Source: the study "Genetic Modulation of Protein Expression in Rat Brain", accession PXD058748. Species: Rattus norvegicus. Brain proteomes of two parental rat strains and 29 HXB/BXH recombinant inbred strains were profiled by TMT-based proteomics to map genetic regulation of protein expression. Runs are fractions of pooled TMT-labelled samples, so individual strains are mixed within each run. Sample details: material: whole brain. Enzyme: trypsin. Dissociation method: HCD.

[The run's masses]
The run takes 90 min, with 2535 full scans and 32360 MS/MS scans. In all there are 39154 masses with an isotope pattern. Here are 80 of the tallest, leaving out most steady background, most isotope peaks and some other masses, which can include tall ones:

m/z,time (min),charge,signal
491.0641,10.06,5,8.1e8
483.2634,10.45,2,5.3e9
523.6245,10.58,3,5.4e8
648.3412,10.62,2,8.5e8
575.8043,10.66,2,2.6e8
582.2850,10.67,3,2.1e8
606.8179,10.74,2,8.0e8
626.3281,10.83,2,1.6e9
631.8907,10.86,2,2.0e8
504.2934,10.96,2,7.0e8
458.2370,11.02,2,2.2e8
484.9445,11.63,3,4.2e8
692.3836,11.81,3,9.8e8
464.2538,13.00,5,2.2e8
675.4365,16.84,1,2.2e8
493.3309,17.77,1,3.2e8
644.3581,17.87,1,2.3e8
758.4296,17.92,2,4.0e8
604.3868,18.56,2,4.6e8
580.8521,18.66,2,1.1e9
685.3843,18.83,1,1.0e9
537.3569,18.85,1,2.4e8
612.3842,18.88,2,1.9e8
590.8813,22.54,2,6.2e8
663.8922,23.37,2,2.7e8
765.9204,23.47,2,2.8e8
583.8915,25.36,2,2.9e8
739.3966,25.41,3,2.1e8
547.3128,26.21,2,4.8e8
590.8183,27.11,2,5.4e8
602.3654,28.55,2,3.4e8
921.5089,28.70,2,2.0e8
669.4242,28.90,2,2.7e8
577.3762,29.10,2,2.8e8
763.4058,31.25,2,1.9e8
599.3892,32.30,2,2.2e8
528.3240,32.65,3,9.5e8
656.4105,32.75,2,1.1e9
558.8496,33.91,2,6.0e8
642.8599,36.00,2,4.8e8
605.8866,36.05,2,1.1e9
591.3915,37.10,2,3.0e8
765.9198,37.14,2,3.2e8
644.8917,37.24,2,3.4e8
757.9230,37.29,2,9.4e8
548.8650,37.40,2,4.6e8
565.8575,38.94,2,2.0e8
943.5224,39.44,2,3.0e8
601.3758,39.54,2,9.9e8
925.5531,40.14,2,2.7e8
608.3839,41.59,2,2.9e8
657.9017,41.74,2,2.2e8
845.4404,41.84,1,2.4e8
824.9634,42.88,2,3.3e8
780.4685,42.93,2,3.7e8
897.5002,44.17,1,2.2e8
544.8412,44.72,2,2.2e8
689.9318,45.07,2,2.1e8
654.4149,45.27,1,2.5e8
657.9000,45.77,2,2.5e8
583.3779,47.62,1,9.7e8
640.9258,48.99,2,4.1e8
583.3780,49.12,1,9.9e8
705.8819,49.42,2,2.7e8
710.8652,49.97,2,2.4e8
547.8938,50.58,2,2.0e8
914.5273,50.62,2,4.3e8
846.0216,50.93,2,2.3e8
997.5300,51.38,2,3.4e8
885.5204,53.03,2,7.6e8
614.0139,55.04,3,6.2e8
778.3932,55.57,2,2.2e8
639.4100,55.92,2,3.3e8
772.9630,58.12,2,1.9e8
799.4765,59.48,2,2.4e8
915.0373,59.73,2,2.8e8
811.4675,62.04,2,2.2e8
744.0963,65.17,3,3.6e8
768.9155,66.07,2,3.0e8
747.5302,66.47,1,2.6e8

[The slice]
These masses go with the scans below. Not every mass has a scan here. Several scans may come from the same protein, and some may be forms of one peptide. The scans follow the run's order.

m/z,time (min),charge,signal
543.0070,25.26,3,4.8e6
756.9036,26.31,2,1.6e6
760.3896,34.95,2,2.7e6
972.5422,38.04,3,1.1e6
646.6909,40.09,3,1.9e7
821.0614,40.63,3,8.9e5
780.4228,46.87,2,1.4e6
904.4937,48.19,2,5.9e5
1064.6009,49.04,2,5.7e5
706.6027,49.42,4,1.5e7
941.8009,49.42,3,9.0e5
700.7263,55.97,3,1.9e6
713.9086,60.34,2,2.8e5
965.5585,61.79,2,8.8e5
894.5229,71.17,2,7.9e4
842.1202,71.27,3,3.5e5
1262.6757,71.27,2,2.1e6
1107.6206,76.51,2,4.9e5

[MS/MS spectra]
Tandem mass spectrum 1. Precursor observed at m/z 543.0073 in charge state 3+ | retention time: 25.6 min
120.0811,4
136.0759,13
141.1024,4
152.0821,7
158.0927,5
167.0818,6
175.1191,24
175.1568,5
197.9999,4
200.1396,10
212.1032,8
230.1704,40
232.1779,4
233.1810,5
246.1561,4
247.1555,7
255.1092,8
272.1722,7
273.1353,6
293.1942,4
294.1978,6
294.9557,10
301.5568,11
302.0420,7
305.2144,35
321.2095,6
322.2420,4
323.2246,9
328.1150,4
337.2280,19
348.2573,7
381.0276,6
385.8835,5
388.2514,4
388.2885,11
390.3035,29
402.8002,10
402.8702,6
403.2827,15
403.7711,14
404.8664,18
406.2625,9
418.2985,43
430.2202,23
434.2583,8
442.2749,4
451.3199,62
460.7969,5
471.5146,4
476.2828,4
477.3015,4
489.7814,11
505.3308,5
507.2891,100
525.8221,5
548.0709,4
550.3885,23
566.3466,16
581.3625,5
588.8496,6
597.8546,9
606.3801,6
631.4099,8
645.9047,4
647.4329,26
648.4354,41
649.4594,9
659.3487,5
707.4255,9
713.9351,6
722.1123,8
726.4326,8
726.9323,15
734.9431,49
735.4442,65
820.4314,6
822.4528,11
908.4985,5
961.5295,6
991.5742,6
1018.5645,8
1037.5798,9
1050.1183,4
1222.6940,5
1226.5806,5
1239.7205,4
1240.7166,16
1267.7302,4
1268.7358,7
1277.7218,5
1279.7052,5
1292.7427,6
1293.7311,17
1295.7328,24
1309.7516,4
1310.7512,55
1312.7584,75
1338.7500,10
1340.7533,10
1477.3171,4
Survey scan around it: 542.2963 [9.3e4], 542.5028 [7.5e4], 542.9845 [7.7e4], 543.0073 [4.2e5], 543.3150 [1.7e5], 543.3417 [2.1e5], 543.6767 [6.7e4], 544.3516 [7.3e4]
Peak assignments:
y1 451.3199
y2 550.3885
y3 649.4594
y4++ 403.2827
y5++ 460.7969
b1 418.2985
b2 505.3308
b3 606.3801
b4 707.4255
b5 822.4528
b6++ 489.7814
b8++ 588.8496
b6-NH3 961.5295
a1 390.3035
intact tag 305.2144
Top hit: (+304.21)-LSTTDRVVK(+304.21)
Confidence: very strong
Protein: Protein phosphatase 3 catalytic subunit alpha (Ppp3ca, P63329)

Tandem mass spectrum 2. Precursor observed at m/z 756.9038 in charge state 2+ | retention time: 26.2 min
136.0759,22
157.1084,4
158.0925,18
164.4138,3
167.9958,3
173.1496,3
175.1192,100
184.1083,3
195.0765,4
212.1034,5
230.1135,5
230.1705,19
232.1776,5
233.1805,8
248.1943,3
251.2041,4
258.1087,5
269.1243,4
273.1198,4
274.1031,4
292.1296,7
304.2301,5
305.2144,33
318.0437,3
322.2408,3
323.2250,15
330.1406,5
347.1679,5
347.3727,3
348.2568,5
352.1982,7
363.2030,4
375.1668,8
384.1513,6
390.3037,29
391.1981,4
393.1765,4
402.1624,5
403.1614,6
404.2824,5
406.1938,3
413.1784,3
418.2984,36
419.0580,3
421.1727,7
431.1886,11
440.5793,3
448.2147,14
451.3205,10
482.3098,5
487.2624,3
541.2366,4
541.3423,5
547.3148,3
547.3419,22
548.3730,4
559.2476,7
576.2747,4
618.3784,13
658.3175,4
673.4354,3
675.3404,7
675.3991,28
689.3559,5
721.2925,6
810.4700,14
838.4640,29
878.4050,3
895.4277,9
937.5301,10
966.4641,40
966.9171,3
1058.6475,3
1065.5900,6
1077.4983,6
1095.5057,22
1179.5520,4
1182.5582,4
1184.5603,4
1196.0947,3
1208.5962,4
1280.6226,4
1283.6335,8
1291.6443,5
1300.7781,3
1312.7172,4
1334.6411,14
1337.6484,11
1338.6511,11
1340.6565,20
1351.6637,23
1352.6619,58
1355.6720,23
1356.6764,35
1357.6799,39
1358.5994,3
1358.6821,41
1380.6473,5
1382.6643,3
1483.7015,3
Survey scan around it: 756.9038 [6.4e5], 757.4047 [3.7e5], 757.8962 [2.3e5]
Peak assignments:
y1 175.1192
y3 347.1679
y4 448.2147
y5 576.2747
y6 675.3404
y8 895.4277
y9 966.4641
y10 1095.5057
b1 418.2984
b2 547.3419
b3 618.3784
b4 675.3991
b5 838.4640
b6 937.5301
b7 1065.5900
y1-H2O 157.1084
y1-NH3 158.0925
y2-NH3 273.1198
y3-NH3 330.1406
y4-NH3 431.1886
y5-NH3 559.2476
y6-NH3 658.3175
y8-NH3 878.4050
y10-H2O 1077.4983
a1 390.3037
a5 810.4700
int QT-H2O 212.1034
int QT 230.1135
int EAG 258.1087
int TGD 274.1031
int AGY 292.1296
int YVQ 391.1981
int QTGD 402.1624
int EAGY 421.1727
imm Y 136.0759
intact tag 305.2144
Top hit: (+304.21)-IEAGYVQTGDR
Confidence: very strong
Protein: HBS1-like protein (Hbs1l, Q6AXM7)

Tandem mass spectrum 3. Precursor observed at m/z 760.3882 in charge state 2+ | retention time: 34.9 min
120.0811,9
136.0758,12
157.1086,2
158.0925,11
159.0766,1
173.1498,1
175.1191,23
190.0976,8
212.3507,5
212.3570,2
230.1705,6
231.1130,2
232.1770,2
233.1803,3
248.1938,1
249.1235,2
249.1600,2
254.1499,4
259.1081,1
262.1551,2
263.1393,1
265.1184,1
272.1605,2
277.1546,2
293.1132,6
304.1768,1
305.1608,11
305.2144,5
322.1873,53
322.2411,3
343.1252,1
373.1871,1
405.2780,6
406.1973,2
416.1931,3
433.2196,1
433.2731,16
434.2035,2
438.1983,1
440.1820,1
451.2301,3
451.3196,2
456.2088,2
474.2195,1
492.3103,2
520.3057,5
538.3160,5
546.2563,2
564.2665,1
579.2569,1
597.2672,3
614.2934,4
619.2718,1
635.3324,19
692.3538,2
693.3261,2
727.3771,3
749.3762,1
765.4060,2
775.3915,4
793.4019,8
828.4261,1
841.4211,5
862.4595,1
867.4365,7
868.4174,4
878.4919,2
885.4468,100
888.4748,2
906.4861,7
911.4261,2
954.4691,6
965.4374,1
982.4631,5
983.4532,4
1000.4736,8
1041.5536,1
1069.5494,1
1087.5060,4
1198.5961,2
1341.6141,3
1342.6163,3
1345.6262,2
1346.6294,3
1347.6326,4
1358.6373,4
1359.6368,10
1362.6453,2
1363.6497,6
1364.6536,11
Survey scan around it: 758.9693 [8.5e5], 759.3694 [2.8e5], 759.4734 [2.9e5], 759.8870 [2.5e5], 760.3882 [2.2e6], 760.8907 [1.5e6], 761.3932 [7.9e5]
Peak assignments:
y1 175.1191
y2 322.1873
y3 451.2301
y4 614.2934
y5 727.3771
y6 828.4261
y7 885.4468
y8 1000.4736
y9 1087.5060
b1 433.2731
b2 520.3057
b3 635.3324
b4 692.3538
b5 793.4019
b6 906.4861
b7 1069.5494
b8 1198.5961
y1-H2O 157.1086
y1-NH3 158.0925
y2-H2O 304.1768
y2-NH3 305.1608
y3-H2O 433.2196
y3-NH3 434.2035
y4-NH3 597.2672
y7-H2O 867.4365
y7-NH3 868.4174
y8-H2O 982.4631
y8-NH3 983.4532
b5-H2O 775.3915
b6-H2O 888.4748
a1 405.2780
a2 492.3103
a5 765.4060
a6 878.4919
a7 1041.5536
int GT 159.0766
int LY-CO 249.1600
int GTL-H2O 254.1499
int YE-CO 265.1184
int GTL 272.1605
int LY 277.1546
int YE 293.1132
int LYE 406.1973
int YEF 440.1820
imm F 120.0811
imm Y 136.0758
intact tag 305.2144
Top hit: (+304.21)-QSDGTLYEFR
Confidence: very strong
Protein: Nipsnap homolog 3A (C. elegans) (Nipsnap3b, A0A8I6G695)

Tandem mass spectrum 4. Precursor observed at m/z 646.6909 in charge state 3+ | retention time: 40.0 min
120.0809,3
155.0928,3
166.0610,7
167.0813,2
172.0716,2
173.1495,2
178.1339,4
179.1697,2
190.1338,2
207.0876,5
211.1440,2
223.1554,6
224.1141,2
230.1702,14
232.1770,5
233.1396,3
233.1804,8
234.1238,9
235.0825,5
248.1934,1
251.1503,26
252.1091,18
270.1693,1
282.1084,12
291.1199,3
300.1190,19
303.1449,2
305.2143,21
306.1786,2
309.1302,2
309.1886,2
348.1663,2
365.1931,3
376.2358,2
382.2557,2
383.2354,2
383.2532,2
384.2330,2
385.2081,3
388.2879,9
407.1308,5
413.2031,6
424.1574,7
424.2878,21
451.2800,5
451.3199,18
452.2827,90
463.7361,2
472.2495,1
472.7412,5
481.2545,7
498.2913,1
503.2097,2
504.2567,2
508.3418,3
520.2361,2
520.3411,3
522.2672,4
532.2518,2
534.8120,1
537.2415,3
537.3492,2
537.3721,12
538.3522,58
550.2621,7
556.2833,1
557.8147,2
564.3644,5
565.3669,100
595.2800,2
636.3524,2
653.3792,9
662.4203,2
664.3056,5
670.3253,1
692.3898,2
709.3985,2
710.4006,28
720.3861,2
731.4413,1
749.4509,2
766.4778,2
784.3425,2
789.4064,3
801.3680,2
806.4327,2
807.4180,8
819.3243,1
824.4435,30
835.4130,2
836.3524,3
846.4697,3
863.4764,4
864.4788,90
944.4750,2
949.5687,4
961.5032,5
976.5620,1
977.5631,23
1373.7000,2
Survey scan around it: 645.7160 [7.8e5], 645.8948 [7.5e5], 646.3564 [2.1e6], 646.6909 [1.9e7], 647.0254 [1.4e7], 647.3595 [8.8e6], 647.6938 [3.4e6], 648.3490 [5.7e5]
Peak assignments:
y1 451.3199
y2 538.3522
y3 653.3792
y4 710.4006
y5 824.4435
y6 961.5032
y6++ 481.2545
y10 1373.7000
b1 452.2827
b2 565.3669
b3 662.4203
b4 749.4509
b5 864.4788
b6 977.5631
b7++ 557.8147
y2-H2O 520.3411
y3-NH3 636.3524
y4-H2O 692.3898
y5-H2O 806.4327
y5-NH3 807.4180
y6-NH3 944.4750
y6-H2O++ 472.2495
y6-NH3++ 472.7412
b4-H2O 731.4413
b5-H2O 846.4697
a1 424.2878
a2 537.3721
a6 949.5687
int NG 172.0716
int LP 211.1440
int LH-CO 223.1554
int HN-CO 224.1141
int LH 251.1503
int HN 252.1091
int PSD-H2O 282.1084
int PSD 300.1190
int HNG 309.1302
int LHN 365.1931
int LPSD 413.2031
int HNGD 424.1574
int PSDLH 550.2621
int PSDLHN 664.3056
imm F 120.0809
intact tag 305.2143
Top hit: (+304.21)-FLPSDLHNGDSK(+304.21)
Confidence: very strong
Protein: Sulfotransferase 4A1 (Sult4a1, P63047)

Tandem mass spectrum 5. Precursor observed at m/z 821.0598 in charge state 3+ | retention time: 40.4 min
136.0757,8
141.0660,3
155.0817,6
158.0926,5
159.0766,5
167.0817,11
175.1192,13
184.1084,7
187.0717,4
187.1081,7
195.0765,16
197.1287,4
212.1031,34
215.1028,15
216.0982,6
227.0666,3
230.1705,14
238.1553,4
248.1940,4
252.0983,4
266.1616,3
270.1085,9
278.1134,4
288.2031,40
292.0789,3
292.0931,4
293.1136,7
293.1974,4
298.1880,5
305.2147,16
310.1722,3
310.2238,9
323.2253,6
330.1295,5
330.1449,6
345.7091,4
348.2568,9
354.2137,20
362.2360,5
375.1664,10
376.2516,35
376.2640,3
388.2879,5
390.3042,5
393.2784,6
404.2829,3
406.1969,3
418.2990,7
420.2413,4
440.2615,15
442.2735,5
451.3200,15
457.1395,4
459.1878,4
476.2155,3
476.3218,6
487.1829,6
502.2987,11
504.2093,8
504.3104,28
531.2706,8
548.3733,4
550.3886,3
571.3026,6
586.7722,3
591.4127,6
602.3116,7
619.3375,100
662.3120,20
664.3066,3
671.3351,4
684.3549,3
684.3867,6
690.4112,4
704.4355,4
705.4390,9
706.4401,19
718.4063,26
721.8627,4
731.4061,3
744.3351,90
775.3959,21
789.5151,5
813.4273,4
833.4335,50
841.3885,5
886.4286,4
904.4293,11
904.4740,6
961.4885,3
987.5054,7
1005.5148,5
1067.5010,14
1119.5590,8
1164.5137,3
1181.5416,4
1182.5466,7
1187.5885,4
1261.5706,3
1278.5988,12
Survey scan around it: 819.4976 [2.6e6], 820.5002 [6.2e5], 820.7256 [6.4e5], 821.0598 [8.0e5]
Peak assignments:
y1 175.1192
y2 288.2031
b1 376.2516
b2 504.3104
b3 619.3375
b4 718.4063
b5 833.4335
b6 904.4740
b7 1005.5148
b8 1119.5590
y1-NH3 158.0926
y5-CH4SO 662.3120
y6-CH4SO 775.3959
y8-CH4SO 1067.5010
y9-CH4SO 1181.5416
y10-CH4SO 1278.5988
b3-NH3 602.3116
b7-H2O 987.5054
a1 348.2568
a4 690.4112
int DVD 330.1295
int PNY 375.1664
int YEI 406.1969
int PNYE 504.2093
imm Y 136.0757
intact tag 305.2147
Top hit: (+304.21)-AQDVDATNPNYEIM(+15.99)C(+57.02)MIR
Confidence: moderate
Also possible: (+304.21)-AQDVDATNPNYEIMC(+57.02)M(+15.99)IR (very weak)
The site of the modification is ambiguous.
Protein: Kinesin-like protein KIF2A (Kif2a, Q9WV63)

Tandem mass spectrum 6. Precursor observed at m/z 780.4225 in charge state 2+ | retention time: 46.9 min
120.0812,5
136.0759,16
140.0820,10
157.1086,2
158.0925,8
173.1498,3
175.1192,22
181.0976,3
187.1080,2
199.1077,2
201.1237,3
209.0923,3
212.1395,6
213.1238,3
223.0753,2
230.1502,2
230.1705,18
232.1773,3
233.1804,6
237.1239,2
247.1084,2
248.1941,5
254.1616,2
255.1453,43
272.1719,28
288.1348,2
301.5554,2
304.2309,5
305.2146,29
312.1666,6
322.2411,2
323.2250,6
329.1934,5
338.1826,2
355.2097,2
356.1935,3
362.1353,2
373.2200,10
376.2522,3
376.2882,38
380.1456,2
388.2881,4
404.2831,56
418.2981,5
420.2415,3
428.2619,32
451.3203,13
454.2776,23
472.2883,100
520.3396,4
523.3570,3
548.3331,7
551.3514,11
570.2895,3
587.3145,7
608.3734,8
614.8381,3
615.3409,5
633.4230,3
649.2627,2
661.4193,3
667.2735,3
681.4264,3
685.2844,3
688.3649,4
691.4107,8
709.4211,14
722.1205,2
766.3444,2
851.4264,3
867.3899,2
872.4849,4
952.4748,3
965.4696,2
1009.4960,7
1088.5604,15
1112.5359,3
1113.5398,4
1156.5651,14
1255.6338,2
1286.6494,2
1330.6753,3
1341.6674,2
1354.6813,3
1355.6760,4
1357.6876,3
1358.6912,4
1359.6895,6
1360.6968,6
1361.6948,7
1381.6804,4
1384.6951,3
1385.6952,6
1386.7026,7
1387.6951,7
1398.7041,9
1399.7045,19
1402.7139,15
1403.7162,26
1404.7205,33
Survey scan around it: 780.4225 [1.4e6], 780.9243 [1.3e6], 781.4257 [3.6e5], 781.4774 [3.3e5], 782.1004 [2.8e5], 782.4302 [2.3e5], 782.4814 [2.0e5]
Peak assignments:
y1 175.1192
y2 272.1719
y3 373.2200
y4 472.2883
y5 587.3145
y6 688.3649
y7 851.4264
y8 952.4748
y9 1009.4960
y10 1156.5651
b1 404.2831
b2 551.3514
b3 608.3734
b4 709.4211
b5 872.4849
b7 1088.5604
y1-H2O 157.1086
y1-NH3 158.0925
y2-H2O 254.1616
y2-NH3 255.1453
y3-H2O 355.2097
y3-NH3 356.1935
y4-H2O 454.2776
y5-NH3 570.2895
b4-H2O 691.4107
a1 376.2882
a2 523.3570
a4 681.4264
int TP-H2O 181.0976
int TP 199.1077
int VT 201.1237
int YTD-H2O 362.1353
int YTD 380.1456
imm F 120.0812
imm Y 136.0759
intact tag 305.2146
Top hit: (+304.21)-VFGTYTDVTPR
Confidence: very strong
Protein: StAR-related lipid transfer domain containing 7 (Stard7, D3ZXY9)

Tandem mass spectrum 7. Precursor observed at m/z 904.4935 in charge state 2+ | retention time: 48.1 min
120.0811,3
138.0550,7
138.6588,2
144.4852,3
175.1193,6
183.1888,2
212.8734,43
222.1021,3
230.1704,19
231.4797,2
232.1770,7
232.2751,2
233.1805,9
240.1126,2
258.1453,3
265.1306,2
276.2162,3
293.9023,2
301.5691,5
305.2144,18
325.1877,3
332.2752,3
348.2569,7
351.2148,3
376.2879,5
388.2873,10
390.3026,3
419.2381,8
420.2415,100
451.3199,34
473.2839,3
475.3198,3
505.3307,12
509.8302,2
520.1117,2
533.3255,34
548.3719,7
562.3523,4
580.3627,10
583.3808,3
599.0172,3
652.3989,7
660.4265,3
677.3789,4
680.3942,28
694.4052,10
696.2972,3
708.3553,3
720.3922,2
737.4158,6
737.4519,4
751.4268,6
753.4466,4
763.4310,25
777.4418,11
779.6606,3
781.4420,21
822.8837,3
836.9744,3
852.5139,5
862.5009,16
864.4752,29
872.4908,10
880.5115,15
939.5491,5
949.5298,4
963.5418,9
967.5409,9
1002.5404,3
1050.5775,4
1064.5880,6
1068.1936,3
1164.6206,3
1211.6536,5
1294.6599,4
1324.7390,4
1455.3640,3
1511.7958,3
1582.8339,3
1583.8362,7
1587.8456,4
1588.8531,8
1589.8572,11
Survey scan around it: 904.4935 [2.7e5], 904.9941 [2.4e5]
Peak assignments:
y1 451.3199
y2 580.3627
y3 694.4052
b1 420.2415
b2 533.3255
b3 680.3942
b4 781.4420
b5 880.5115
b6 967.5409
y2-H2O 562.3523
y3-NH3 677.3789
y4-CH4SO 777.4418
y5-CH4SO 864.4752
y6-CH4SO 963.5418
y7-CH4SO 1064.5880
y8-CH4SO 1211.6536
y9-CH4SO 1324.7390
b4-H2O 763.4310
b5-H2O 862.5009
b6-H2O 949.5298
b7-CH4SO 1050.5775
b8-CH4SO 1164.6206
a2 505.3307
a3 652.3989
a4 753.4466
a5 852.5139
a6 939.5491
precursor-CH4SO++ 872.4908
imm F 120.0811
intact tag 305.2144
Top hit: (+304.21)-DIFTVSM(+15.99)NEK(+304.21)
Confidence: very strong
Protein: Sulfotransferase 4A1 (Sult4a1, P63047)

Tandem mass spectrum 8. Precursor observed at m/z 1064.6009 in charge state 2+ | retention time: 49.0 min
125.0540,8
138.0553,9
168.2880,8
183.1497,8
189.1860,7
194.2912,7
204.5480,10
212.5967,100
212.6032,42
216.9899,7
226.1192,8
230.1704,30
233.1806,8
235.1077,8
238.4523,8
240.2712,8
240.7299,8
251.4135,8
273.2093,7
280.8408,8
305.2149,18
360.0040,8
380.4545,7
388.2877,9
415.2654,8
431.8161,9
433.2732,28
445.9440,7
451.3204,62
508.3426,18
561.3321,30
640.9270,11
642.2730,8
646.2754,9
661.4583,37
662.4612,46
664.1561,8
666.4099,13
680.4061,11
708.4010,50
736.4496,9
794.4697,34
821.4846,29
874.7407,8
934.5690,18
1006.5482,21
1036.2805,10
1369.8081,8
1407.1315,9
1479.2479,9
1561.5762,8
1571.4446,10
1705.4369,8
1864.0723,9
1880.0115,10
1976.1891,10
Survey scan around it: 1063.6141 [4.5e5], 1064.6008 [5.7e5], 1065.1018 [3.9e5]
Peak assignments:
y1 451.3204
y2 508.3426
y4 666.4099
y6 794.4697
y8 1006.5482
b1 433.2732
b2 561.3321
b3 708.4010
b4 821.4846
b5 934.5690
a3 680.4061
intact tag 305.2149
Top hit: (+304.21)-QQFILTSPDGAGTGK(+304.21)
Confidence: very strong
Protein: Nuclear receptor subfamily 2 group C member 2 (Nr2c2, P55094)

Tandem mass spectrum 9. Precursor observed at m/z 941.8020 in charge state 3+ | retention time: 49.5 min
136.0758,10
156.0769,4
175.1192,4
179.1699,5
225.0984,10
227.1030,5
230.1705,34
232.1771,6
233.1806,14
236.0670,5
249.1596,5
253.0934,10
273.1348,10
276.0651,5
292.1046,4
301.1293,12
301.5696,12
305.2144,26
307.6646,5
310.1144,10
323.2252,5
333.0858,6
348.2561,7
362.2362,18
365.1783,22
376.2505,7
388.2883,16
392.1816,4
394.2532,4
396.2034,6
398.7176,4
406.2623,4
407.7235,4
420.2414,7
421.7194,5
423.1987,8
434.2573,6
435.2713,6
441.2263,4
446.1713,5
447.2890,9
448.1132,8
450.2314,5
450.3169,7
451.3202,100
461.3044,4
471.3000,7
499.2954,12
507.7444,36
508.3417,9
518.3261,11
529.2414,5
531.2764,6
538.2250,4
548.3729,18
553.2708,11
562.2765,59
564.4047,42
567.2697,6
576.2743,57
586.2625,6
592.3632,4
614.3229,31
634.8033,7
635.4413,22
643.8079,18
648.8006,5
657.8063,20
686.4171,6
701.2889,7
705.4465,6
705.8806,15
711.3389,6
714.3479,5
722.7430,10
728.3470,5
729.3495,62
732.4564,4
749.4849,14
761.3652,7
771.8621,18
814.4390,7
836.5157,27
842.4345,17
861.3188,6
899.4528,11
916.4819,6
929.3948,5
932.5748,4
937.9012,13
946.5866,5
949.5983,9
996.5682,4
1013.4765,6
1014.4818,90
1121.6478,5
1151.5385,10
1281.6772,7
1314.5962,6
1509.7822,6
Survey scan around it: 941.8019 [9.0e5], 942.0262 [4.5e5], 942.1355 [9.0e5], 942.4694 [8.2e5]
Peak assignments:
y1 451.3202
y2 564.4047
y3 635.4413
y4 749.4849
y5 836.5157
y6 949.5983
y8 1121.6478
y9 1281.6772
y11 1509.7822
b1 362.2362
b2 499.2954
b3 614.3229
b3++ 307.6646
b4 729.3495
b4++ 365.1783
b5 842.4345
b5++ 421.7194
b6 899.4528
b6++ 450.2314
b7 1014.4818
b7++ 507.7444
b8 1151.5385
b8++ 576.2743
b9 1314.5962
b9++ 657.8063
b10++ 714.3479
b11++ 771.8621
b14++ 937.9012
y4-NH3 732.4564
y6-NH3 932.5748
b4-H2O 711.3389
b6-H2O++ 441.2263
b8-H2O++ 567.2697
b9-H2O++ 648.8006
a2 471.3000
a5 814.4390
int HD-CO 225.0984
int HD 253.0934
int HY-CO 273.1348
int DC(+57.02) 276.0651
int HY 301.1293
int GDH 310.1144
int DC(+57.02)G 333.0858
int YLD 392.1816
int LGDH 423.1987
int LDC(+57.02)G 446.1713
int DC(+57.02)GD 448.1132
int DHYL 529.2414
imm Y 136.0758
intact tag 305.2144
Top hit: (+304.21)-GHDDLGDHYLDC(+57.02)GDLSNALK(+304.21)
Confidence: very strong
Protein: COP9 signalosome complex subunit 1 (Gps1, P97834)

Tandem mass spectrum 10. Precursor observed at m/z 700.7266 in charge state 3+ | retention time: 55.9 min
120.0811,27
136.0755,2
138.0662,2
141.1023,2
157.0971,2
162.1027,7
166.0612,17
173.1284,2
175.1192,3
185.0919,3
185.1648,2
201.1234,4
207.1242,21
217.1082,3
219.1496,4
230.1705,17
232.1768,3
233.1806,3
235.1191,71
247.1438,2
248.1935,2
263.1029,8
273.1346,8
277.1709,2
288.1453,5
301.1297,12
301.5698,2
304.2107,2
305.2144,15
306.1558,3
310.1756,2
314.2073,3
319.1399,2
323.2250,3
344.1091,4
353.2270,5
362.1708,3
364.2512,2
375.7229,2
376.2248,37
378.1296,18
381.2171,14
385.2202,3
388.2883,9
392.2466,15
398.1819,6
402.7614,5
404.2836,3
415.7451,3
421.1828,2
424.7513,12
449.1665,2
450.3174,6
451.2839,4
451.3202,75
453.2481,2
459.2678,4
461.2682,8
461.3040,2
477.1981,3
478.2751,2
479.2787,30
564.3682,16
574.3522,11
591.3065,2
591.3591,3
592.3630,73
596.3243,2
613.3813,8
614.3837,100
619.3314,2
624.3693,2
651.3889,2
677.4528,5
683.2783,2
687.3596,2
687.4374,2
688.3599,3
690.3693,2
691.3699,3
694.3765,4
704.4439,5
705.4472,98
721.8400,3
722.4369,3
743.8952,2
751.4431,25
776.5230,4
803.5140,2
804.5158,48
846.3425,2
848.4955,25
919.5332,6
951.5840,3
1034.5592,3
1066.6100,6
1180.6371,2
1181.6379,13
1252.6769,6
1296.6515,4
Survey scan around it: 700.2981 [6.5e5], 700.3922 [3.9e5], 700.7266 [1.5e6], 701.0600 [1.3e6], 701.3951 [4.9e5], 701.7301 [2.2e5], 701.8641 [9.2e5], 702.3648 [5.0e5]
Peak assignments:
y1 451.3202
y2 614.3837
y3 751.4431
y3++ 376.2248
y4 848.4955
y4++ 424.7513
y5 919.5332
y6 1034.5592
y8 1296.6515
b1 392.2466
b2 479.2787
b3 592.3630
b4 705.4472
b5 804.5158
b6 951.5840
b7 1066.6100
b8 1181.6379
b9 1252.6769
b11++ 743.8952
b2-H2O 461.2682
b3-H2O 574.3522
b4-H2O 687.4374
a1 364.2512
a2 451.2839
a3 564.3682
a4 677.4528
a5 776.5230
int SI-CO 173.1284
int SI 201.1234
int PH-CO 207.1242
int VF-CO 219.1496
int PH 235.1191
int VF 247.1438
int FD 263.1029
int HY-CO 273.1346
int HY 301.1297
int APH 306.1558
int SIL 314.2073
int VFD 362.1708
int FDD 378.1296
int PHY 398.1819
int DAPH 421.1828
int FDDA 449.1665
int VFDD 477.1981
imm F 120.0811
imm Y 136.0755
intact tag 305.2144
Top hit: (+304.21)-SSILVFDDAPHYK(+304.21)
Confidence: very strong
Protein: Sacsin (Sacs, D4A1D3)

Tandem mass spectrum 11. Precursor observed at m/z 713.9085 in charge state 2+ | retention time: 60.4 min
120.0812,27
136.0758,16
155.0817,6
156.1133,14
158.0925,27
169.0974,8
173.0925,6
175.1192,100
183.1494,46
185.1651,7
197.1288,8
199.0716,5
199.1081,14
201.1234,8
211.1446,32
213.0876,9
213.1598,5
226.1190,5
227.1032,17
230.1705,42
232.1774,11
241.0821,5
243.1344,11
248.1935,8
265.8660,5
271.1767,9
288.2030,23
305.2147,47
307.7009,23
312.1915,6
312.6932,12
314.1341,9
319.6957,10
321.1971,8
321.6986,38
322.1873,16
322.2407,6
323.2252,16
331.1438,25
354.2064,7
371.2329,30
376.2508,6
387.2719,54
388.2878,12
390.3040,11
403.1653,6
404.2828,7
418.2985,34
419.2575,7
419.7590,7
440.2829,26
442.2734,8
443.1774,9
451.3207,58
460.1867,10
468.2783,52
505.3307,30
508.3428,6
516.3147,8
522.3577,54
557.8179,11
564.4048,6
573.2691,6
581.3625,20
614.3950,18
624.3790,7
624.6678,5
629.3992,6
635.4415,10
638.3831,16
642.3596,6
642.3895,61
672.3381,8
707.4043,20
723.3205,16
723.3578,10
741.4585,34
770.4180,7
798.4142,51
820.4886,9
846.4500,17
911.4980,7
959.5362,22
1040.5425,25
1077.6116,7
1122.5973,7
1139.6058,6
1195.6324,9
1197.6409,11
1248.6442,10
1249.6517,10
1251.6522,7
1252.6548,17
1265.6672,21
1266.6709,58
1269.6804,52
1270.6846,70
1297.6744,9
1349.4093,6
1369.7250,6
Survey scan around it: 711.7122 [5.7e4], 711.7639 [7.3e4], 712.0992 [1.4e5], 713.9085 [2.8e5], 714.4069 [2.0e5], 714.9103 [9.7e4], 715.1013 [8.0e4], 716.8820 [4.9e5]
Peak assignments:
y1 175.1192
y2 288.2030
y3 387.2719
y4 516.3147
y5 629.3992
y7 846.4500
y8 959.5362
b1 468.2783
b2 581.3625
b3 638.3831
b4 798.4142
b5 911.4980
b6 1040.5425
b7 1139.6058
y1-NH3 158.0925
y2-NH3 271.1767
a1 440.2829
a4 770.4180
int LGC(+57.02) 331.1438
int C(+57.02)IE 403.1653
int GC(+57.02)IE 460.1867
imm Y 136.0758
intact tag 305.2147
Top hit: (+304.21)-YLGC(+57.02)IEVLR
Confidence: very strong
Protein: SHC-transforming protein 3 (Shc3, O70143)

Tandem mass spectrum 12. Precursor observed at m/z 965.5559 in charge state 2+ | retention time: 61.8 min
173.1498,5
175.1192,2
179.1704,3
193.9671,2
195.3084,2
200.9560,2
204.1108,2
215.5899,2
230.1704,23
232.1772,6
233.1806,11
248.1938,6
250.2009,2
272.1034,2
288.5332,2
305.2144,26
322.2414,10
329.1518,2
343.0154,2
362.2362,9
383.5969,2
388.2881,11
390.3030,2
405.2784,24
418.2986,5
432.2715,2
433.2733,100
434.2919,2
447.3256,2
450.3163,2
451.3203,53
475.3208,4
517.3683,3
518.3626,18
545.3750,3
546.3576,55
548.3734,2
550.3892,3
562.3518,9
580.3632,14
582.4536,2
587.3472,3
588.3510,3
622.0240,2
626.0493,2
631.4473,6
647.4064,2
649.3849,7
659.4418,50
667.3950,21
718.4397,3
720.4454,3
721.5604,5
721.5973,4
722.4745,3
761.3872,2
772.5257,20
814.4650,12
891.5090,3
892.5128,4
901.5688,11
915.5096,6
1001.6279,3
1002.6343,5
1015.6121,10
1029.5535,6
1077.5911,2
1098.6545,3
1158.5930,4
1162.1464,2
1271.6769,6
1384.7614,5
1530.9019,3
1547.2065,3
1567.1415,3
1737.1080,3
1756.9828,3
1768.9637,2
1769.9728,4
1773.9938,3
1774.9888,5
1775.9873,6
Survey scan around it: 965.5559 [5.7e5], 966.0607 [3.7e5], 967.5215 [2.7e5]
Peak assignments:
y1 451.3203
y2 580.3632
y3 667.3950
y4 814.4650
y5 915.5096
y6 1029.5535
y7 1158.5930
y8 1271.6769
y9 1384.7614
b1 433.2733
b2 546.3576
b3 659.4418
b4 772.5257
b5 901.5688
b6 1015.6121
y1-NH3 434.2919
y2-H2O 562.3518
y3-H2O 649.3849
b7-H2O 1098.6545
a1 405.2784
a2 518.3626
a3 631.4473
intact tag 305.2144
Top hit: (+304.21)-QILLENTFSEK(+304.21)
Confidence: strong
Protein: Sacsin (Sacs, D4A1D3)

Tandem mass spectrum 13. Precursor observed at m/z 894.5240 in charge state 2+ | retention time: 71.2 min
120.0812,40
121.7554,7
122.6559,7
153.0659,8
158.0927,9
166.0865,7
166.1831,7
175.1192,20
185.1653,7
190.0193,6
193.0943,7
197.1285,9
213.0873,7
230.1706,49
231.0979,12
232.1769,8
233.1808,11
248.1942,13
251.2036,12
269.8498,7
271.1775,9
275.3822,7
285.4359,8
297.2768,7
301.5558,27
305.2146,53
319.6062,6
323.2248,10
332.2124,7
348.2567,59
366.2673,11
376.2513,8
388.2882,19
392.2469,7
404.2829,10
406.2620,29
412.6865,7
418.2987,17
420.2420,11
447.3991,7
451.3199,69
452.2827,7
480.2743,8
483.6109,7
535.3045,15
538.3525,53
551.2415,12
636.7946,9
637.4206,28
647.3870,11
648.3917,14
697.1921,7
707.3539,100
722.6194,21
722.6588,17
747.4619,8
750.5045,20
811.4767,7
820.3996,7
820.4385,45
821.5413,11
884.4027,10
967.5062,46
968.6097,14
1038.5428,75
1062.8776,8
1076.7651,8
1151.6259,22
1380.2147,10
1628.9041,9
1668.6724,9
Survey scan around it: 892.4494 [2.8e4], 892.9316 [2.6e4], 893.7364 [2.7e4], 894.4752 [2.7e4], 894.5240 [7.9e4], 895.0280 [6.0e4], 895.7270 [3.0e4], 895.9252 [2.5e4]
Peak assignments:
y1 451.3199
y2 538.3525
y3 637.4206
y4 750.5045
y5 821.5413
y6 968.6097
b1 406.2620
b2 535.3045
b4 707.3539
b5 820.4385
b6 967.5062
b7 1038.5428
b8 1151.6259
imm F 120.0812
intact tag 305.2146
Top hit: (+304.21)-TEGDIFAIVSK(+304.21)
Confidence: very strong
Protein: Activating signal cointegrator 1 complex subunit 3 (Ascc3, F1LPQ2)

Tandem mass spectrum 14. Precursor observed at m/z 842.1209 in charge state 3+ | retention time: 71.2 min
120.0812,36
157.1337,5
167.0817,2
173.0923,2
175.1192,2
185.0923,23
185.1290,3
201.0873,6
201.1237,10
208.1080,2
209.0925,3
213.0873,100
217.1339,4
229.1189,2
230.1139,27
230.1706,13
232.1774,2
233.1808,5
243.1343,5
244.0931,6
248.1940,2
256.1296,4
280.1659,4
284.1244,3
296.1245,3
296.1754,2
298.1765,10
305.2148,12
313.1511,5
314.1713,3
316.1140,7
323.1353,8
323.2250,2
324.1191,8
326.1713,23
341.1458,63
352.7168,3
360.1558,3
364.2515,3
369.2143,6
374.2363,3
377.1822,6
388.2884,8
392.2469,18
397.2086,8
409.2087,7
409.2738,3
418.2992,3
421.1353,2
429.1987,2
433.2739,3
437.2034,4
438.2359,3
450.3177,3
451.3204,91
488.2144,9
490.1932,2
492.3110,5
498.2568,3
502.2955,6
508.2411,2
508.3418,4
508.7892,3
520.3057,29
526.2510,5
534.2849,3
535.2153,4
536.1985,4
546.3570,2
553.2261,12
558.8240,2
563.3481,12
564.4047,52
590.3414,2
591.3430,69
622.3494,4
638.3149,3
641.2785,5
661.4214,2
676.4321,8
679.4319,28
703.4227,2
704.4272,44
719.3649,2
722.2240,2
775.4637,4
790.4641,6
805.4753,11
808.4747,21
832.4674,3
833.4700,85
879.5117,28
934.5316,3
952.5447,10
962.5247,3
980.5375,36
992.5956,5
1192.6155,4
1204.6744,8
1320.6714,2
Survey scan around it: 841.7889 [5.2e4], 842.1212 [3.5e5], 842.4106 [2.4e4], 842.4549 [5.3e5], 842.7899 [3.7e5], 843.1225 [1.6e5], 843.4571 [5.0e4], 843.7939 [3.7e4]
Peak assignments:
y1 451.3204
y2 564.4047
y3 679.4319
y4 808.4747
y5 879.5117
y6 992.5956
y8 1204.6744
b1 392.2469
b2 520.3057
b3 591.3430
b4 704.4272
b5 833.4700
b6 980.5375
b8 1192.6155
b9 1320.6714
y3-H2O 661.4214
y4-H2O 790.4641
b2-H2O 502.2955
b6-H2O 962.5247
a1 364.2515
a2 492.3110
a3 563.3481
a4 676.4321
a5 805.4753
a6 952.5447
int AL-CO 157.1337
int AE-CO 173.0923
int PD-CO 185.0923
int AL 185.1290
int AE 201.0873
int DI-CO 201.1237
int PD 213.0873
int DI 229.1189
int LE 243.1343
int DQ 244.0931
int ALE 314.1713
int AED 316.1140
int PDI 326.1713
int PDQ 341.1458
int FPD 360.1558
int PDIA 397.2086
int DIAE 429.1987
int FPDQ 488.2144
int PDIAE 526.2510
int PDQPD 553.2261
int PDIAED 641.2785
imm F 120.0812
intact tag 305.2148
Top hit: (+304.21)-SQALEFPDQPDIAEDLK(+304.21)
Confidence: very strong
Protein: Calcium/calmodulin-dependent protein kinase kinase 2 (Camkk2, O88831)

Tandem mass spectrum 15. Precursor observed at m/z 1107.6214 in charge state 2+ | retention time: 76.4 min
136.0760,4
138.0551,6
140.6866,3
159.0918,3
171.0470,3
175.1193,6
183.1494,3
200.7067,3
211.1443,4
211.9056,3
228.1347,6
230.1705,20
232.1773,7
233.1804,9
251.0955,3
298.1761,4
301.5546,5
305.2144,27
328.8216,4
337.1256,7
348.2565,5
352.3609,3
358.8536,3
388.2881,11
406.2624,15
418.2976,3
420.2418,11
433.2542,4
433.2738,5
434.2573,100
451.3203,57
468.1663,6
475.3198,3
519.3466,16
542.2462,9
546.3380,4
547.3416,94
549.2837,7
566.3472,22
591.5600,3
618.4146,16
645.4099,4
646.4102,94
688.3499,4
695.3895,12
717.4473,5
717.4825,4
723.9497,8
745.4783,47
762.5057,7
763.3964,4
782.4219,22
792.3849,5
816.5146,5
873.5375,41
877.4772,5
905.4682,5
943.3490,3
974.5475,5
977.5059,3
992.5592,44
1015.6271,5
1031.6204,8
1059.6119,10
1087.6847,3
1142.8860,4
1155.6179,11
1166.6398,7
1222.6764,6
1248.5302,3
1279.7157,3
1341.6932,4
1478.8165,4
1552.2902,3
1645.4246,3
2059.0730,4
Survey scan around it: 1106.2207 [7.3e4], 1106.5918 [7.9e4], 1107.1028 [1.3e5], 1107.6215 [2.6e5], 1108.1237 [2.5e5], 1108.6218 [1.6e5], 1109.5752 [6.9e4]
Peak assignments:
y1 451.3203
y2 566.3472
y3 695.3895
y4 782.4219
y6 992.5592
y7 1155.6179
y8 1341.6932
b1 434.2573
b2 547.3416
b3 646.4102
b4 745.4783
b5 873.5375
b6 1059.6119
b7 1222.6764
y6-H2O 974.5475
a1 406.2624
a2 519.3466
a3 618.4146
a4 717.4825
a6 1031.6204
int PL-CO 183.1494
int PL 211.1443
int VQ 228.1347
int PLS 298.1761
int PLSED 542.2462
imm Y 136.0760
imm W 159.0918
intact tag 305.2144
Top hit: (+304.21)-ELVVQWYPLSEDK(+304.21)
Confidence: very strong
Protein: Sacsin (Sacs, D4A1D3)

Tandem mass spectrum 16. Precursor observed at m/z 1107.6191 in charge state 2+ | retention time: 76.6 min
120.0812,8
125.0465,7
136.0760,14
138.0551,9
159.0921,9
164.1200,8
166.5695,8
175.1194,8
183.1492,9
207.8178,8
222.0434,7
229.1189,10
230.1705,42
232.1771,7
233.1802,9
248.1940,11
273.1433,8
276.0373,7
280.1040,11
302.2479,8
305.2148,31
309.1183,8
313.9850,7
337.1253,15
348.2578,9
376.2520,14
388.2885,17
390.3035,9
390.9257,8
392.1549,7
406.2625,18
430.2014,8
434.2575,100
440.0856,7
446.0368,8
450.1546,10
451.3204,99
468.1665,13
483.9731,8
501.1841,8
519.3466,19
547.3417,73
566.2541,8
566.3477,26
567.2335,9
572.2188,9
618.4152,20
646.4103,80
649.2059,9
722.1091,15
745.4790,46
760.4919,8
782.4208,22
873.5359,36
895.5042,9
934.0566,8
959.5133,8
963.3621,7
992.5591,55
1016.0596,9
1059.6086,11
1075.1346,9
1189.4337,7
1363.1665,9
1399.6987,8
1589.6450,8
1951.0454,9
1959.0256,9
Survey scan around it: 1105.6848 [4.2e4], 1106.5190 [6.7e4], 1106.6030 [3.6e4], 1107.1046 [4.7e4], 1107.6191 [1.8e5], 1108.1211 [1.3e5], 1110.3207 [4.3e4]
The same precursor as scan 15 and at about the same time. Recurring here: that scan's b3, b4, b5, b6, y1, y2, y4 and y6.
Peak assignments:
y1 451.3204
y2 566.3477
y4 782.4208
y5 895.5042
y6 992.5591
b1 434.2575
b2 547.3417
b3 646.4103
b4 745.4790
b5 873.5359
b6 1059.6086
a1 406.2625
a2 519.3466
a3 618.4152
imm Y 136.0760
imm W 159.0921
intact tag 305.2148
Top hit: (+304.21)-ELVVQWYPLSEDK(+304.21)
Confidence: very strong
Protein: Sacsin (Sacs, D4A1D3)

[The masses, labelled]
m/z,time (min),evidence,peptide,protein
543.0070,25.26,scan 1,(+304.21)-LSTTDRVVK(+304.21),Ppp3ca
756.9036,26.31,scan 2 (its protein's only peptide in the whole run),(+304.21)-IEAGYVQTGDR,Hbs1l (rests on one peptide)
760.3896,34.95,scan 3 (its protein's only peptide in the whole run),(+304.21)-QSDGTLYEFR,Nipsnap3b (rests on one peptide)
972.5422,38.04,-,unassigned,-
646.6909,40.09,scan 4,(+304.21)-FLPSDLHNGDSK(+304.21),Sult4a1
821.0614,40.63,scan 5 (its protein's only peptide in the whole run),(+304.21)-AQDVDATNPNYEIM(+15.99)C(+57.02)MIR (site uncertain),Kif2a (rests on one peptide)
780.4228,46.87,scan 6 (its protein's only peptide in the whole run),(+304.21)-VFGTYTDVTPR,Stard7 (rests on one peptide)
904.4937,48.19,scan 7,(+304.21)-DIFTVSM(+15.99)NEK(+304.21),Sult4a1
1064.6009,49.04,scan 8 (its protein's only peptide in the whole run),(+304.21)-QQFILTSPDGAGTGK(+304.21),Nr2c2 (rests on one peptide)
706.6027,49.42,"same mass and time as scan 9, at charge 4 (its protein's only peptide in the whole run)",(+304.21)-GHDDLGDHYLDC(+57.02)GDLSNALK(+304.21),Gps1 (rests on one peptide)
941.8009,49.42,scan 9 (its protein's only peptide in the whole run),(+304.21)-GHDDLGDHYLDC(+57.02)GDLSNALK(+304.21),Gps1 (rests on one peptide)
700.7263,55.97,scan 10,(+304.21)-SSILVFDDAPHYK(+304.21),Sacs
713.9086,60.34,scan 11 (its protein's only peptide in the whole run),(+304.21)-YLGC(+57.02)IEVLR,Shc3 (rests on one peptide)
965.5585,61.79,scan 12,(+304.21)-QILLENTFSEK(+304.21),Sacs
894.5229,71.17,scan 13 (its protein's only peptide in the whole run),(+304.21)-TEGDIFAIVSK(+304.21),Ascc3 (rests on one peptide)
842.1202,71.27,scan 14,(+304.21)-SQALEFPDQPDIAEDLK(+304.21),Camkk2
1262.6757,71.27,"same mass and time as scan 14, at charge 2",(+304.21)-SQALEFPDQPDIAEDLK(+304.21),Camkk2
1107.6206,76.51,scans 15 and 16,(+304.21)-ELVVQWYPLSEDK(+304.21),Sacs

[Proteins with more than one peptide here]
- Scans 4 and 7: 2 peptides of Sulfotransferase 4A1 (Sult4a1, P63047). These scans cover residues 116-127 and 255-264 of its 284 residues.
- Scans 10, 12, 15 and 16: 3 peptides of Sacsin (Sacs, D4A1D3). These scans cover residues 769-781, 2054-2064 and 3929-3941 of its 4590 residues.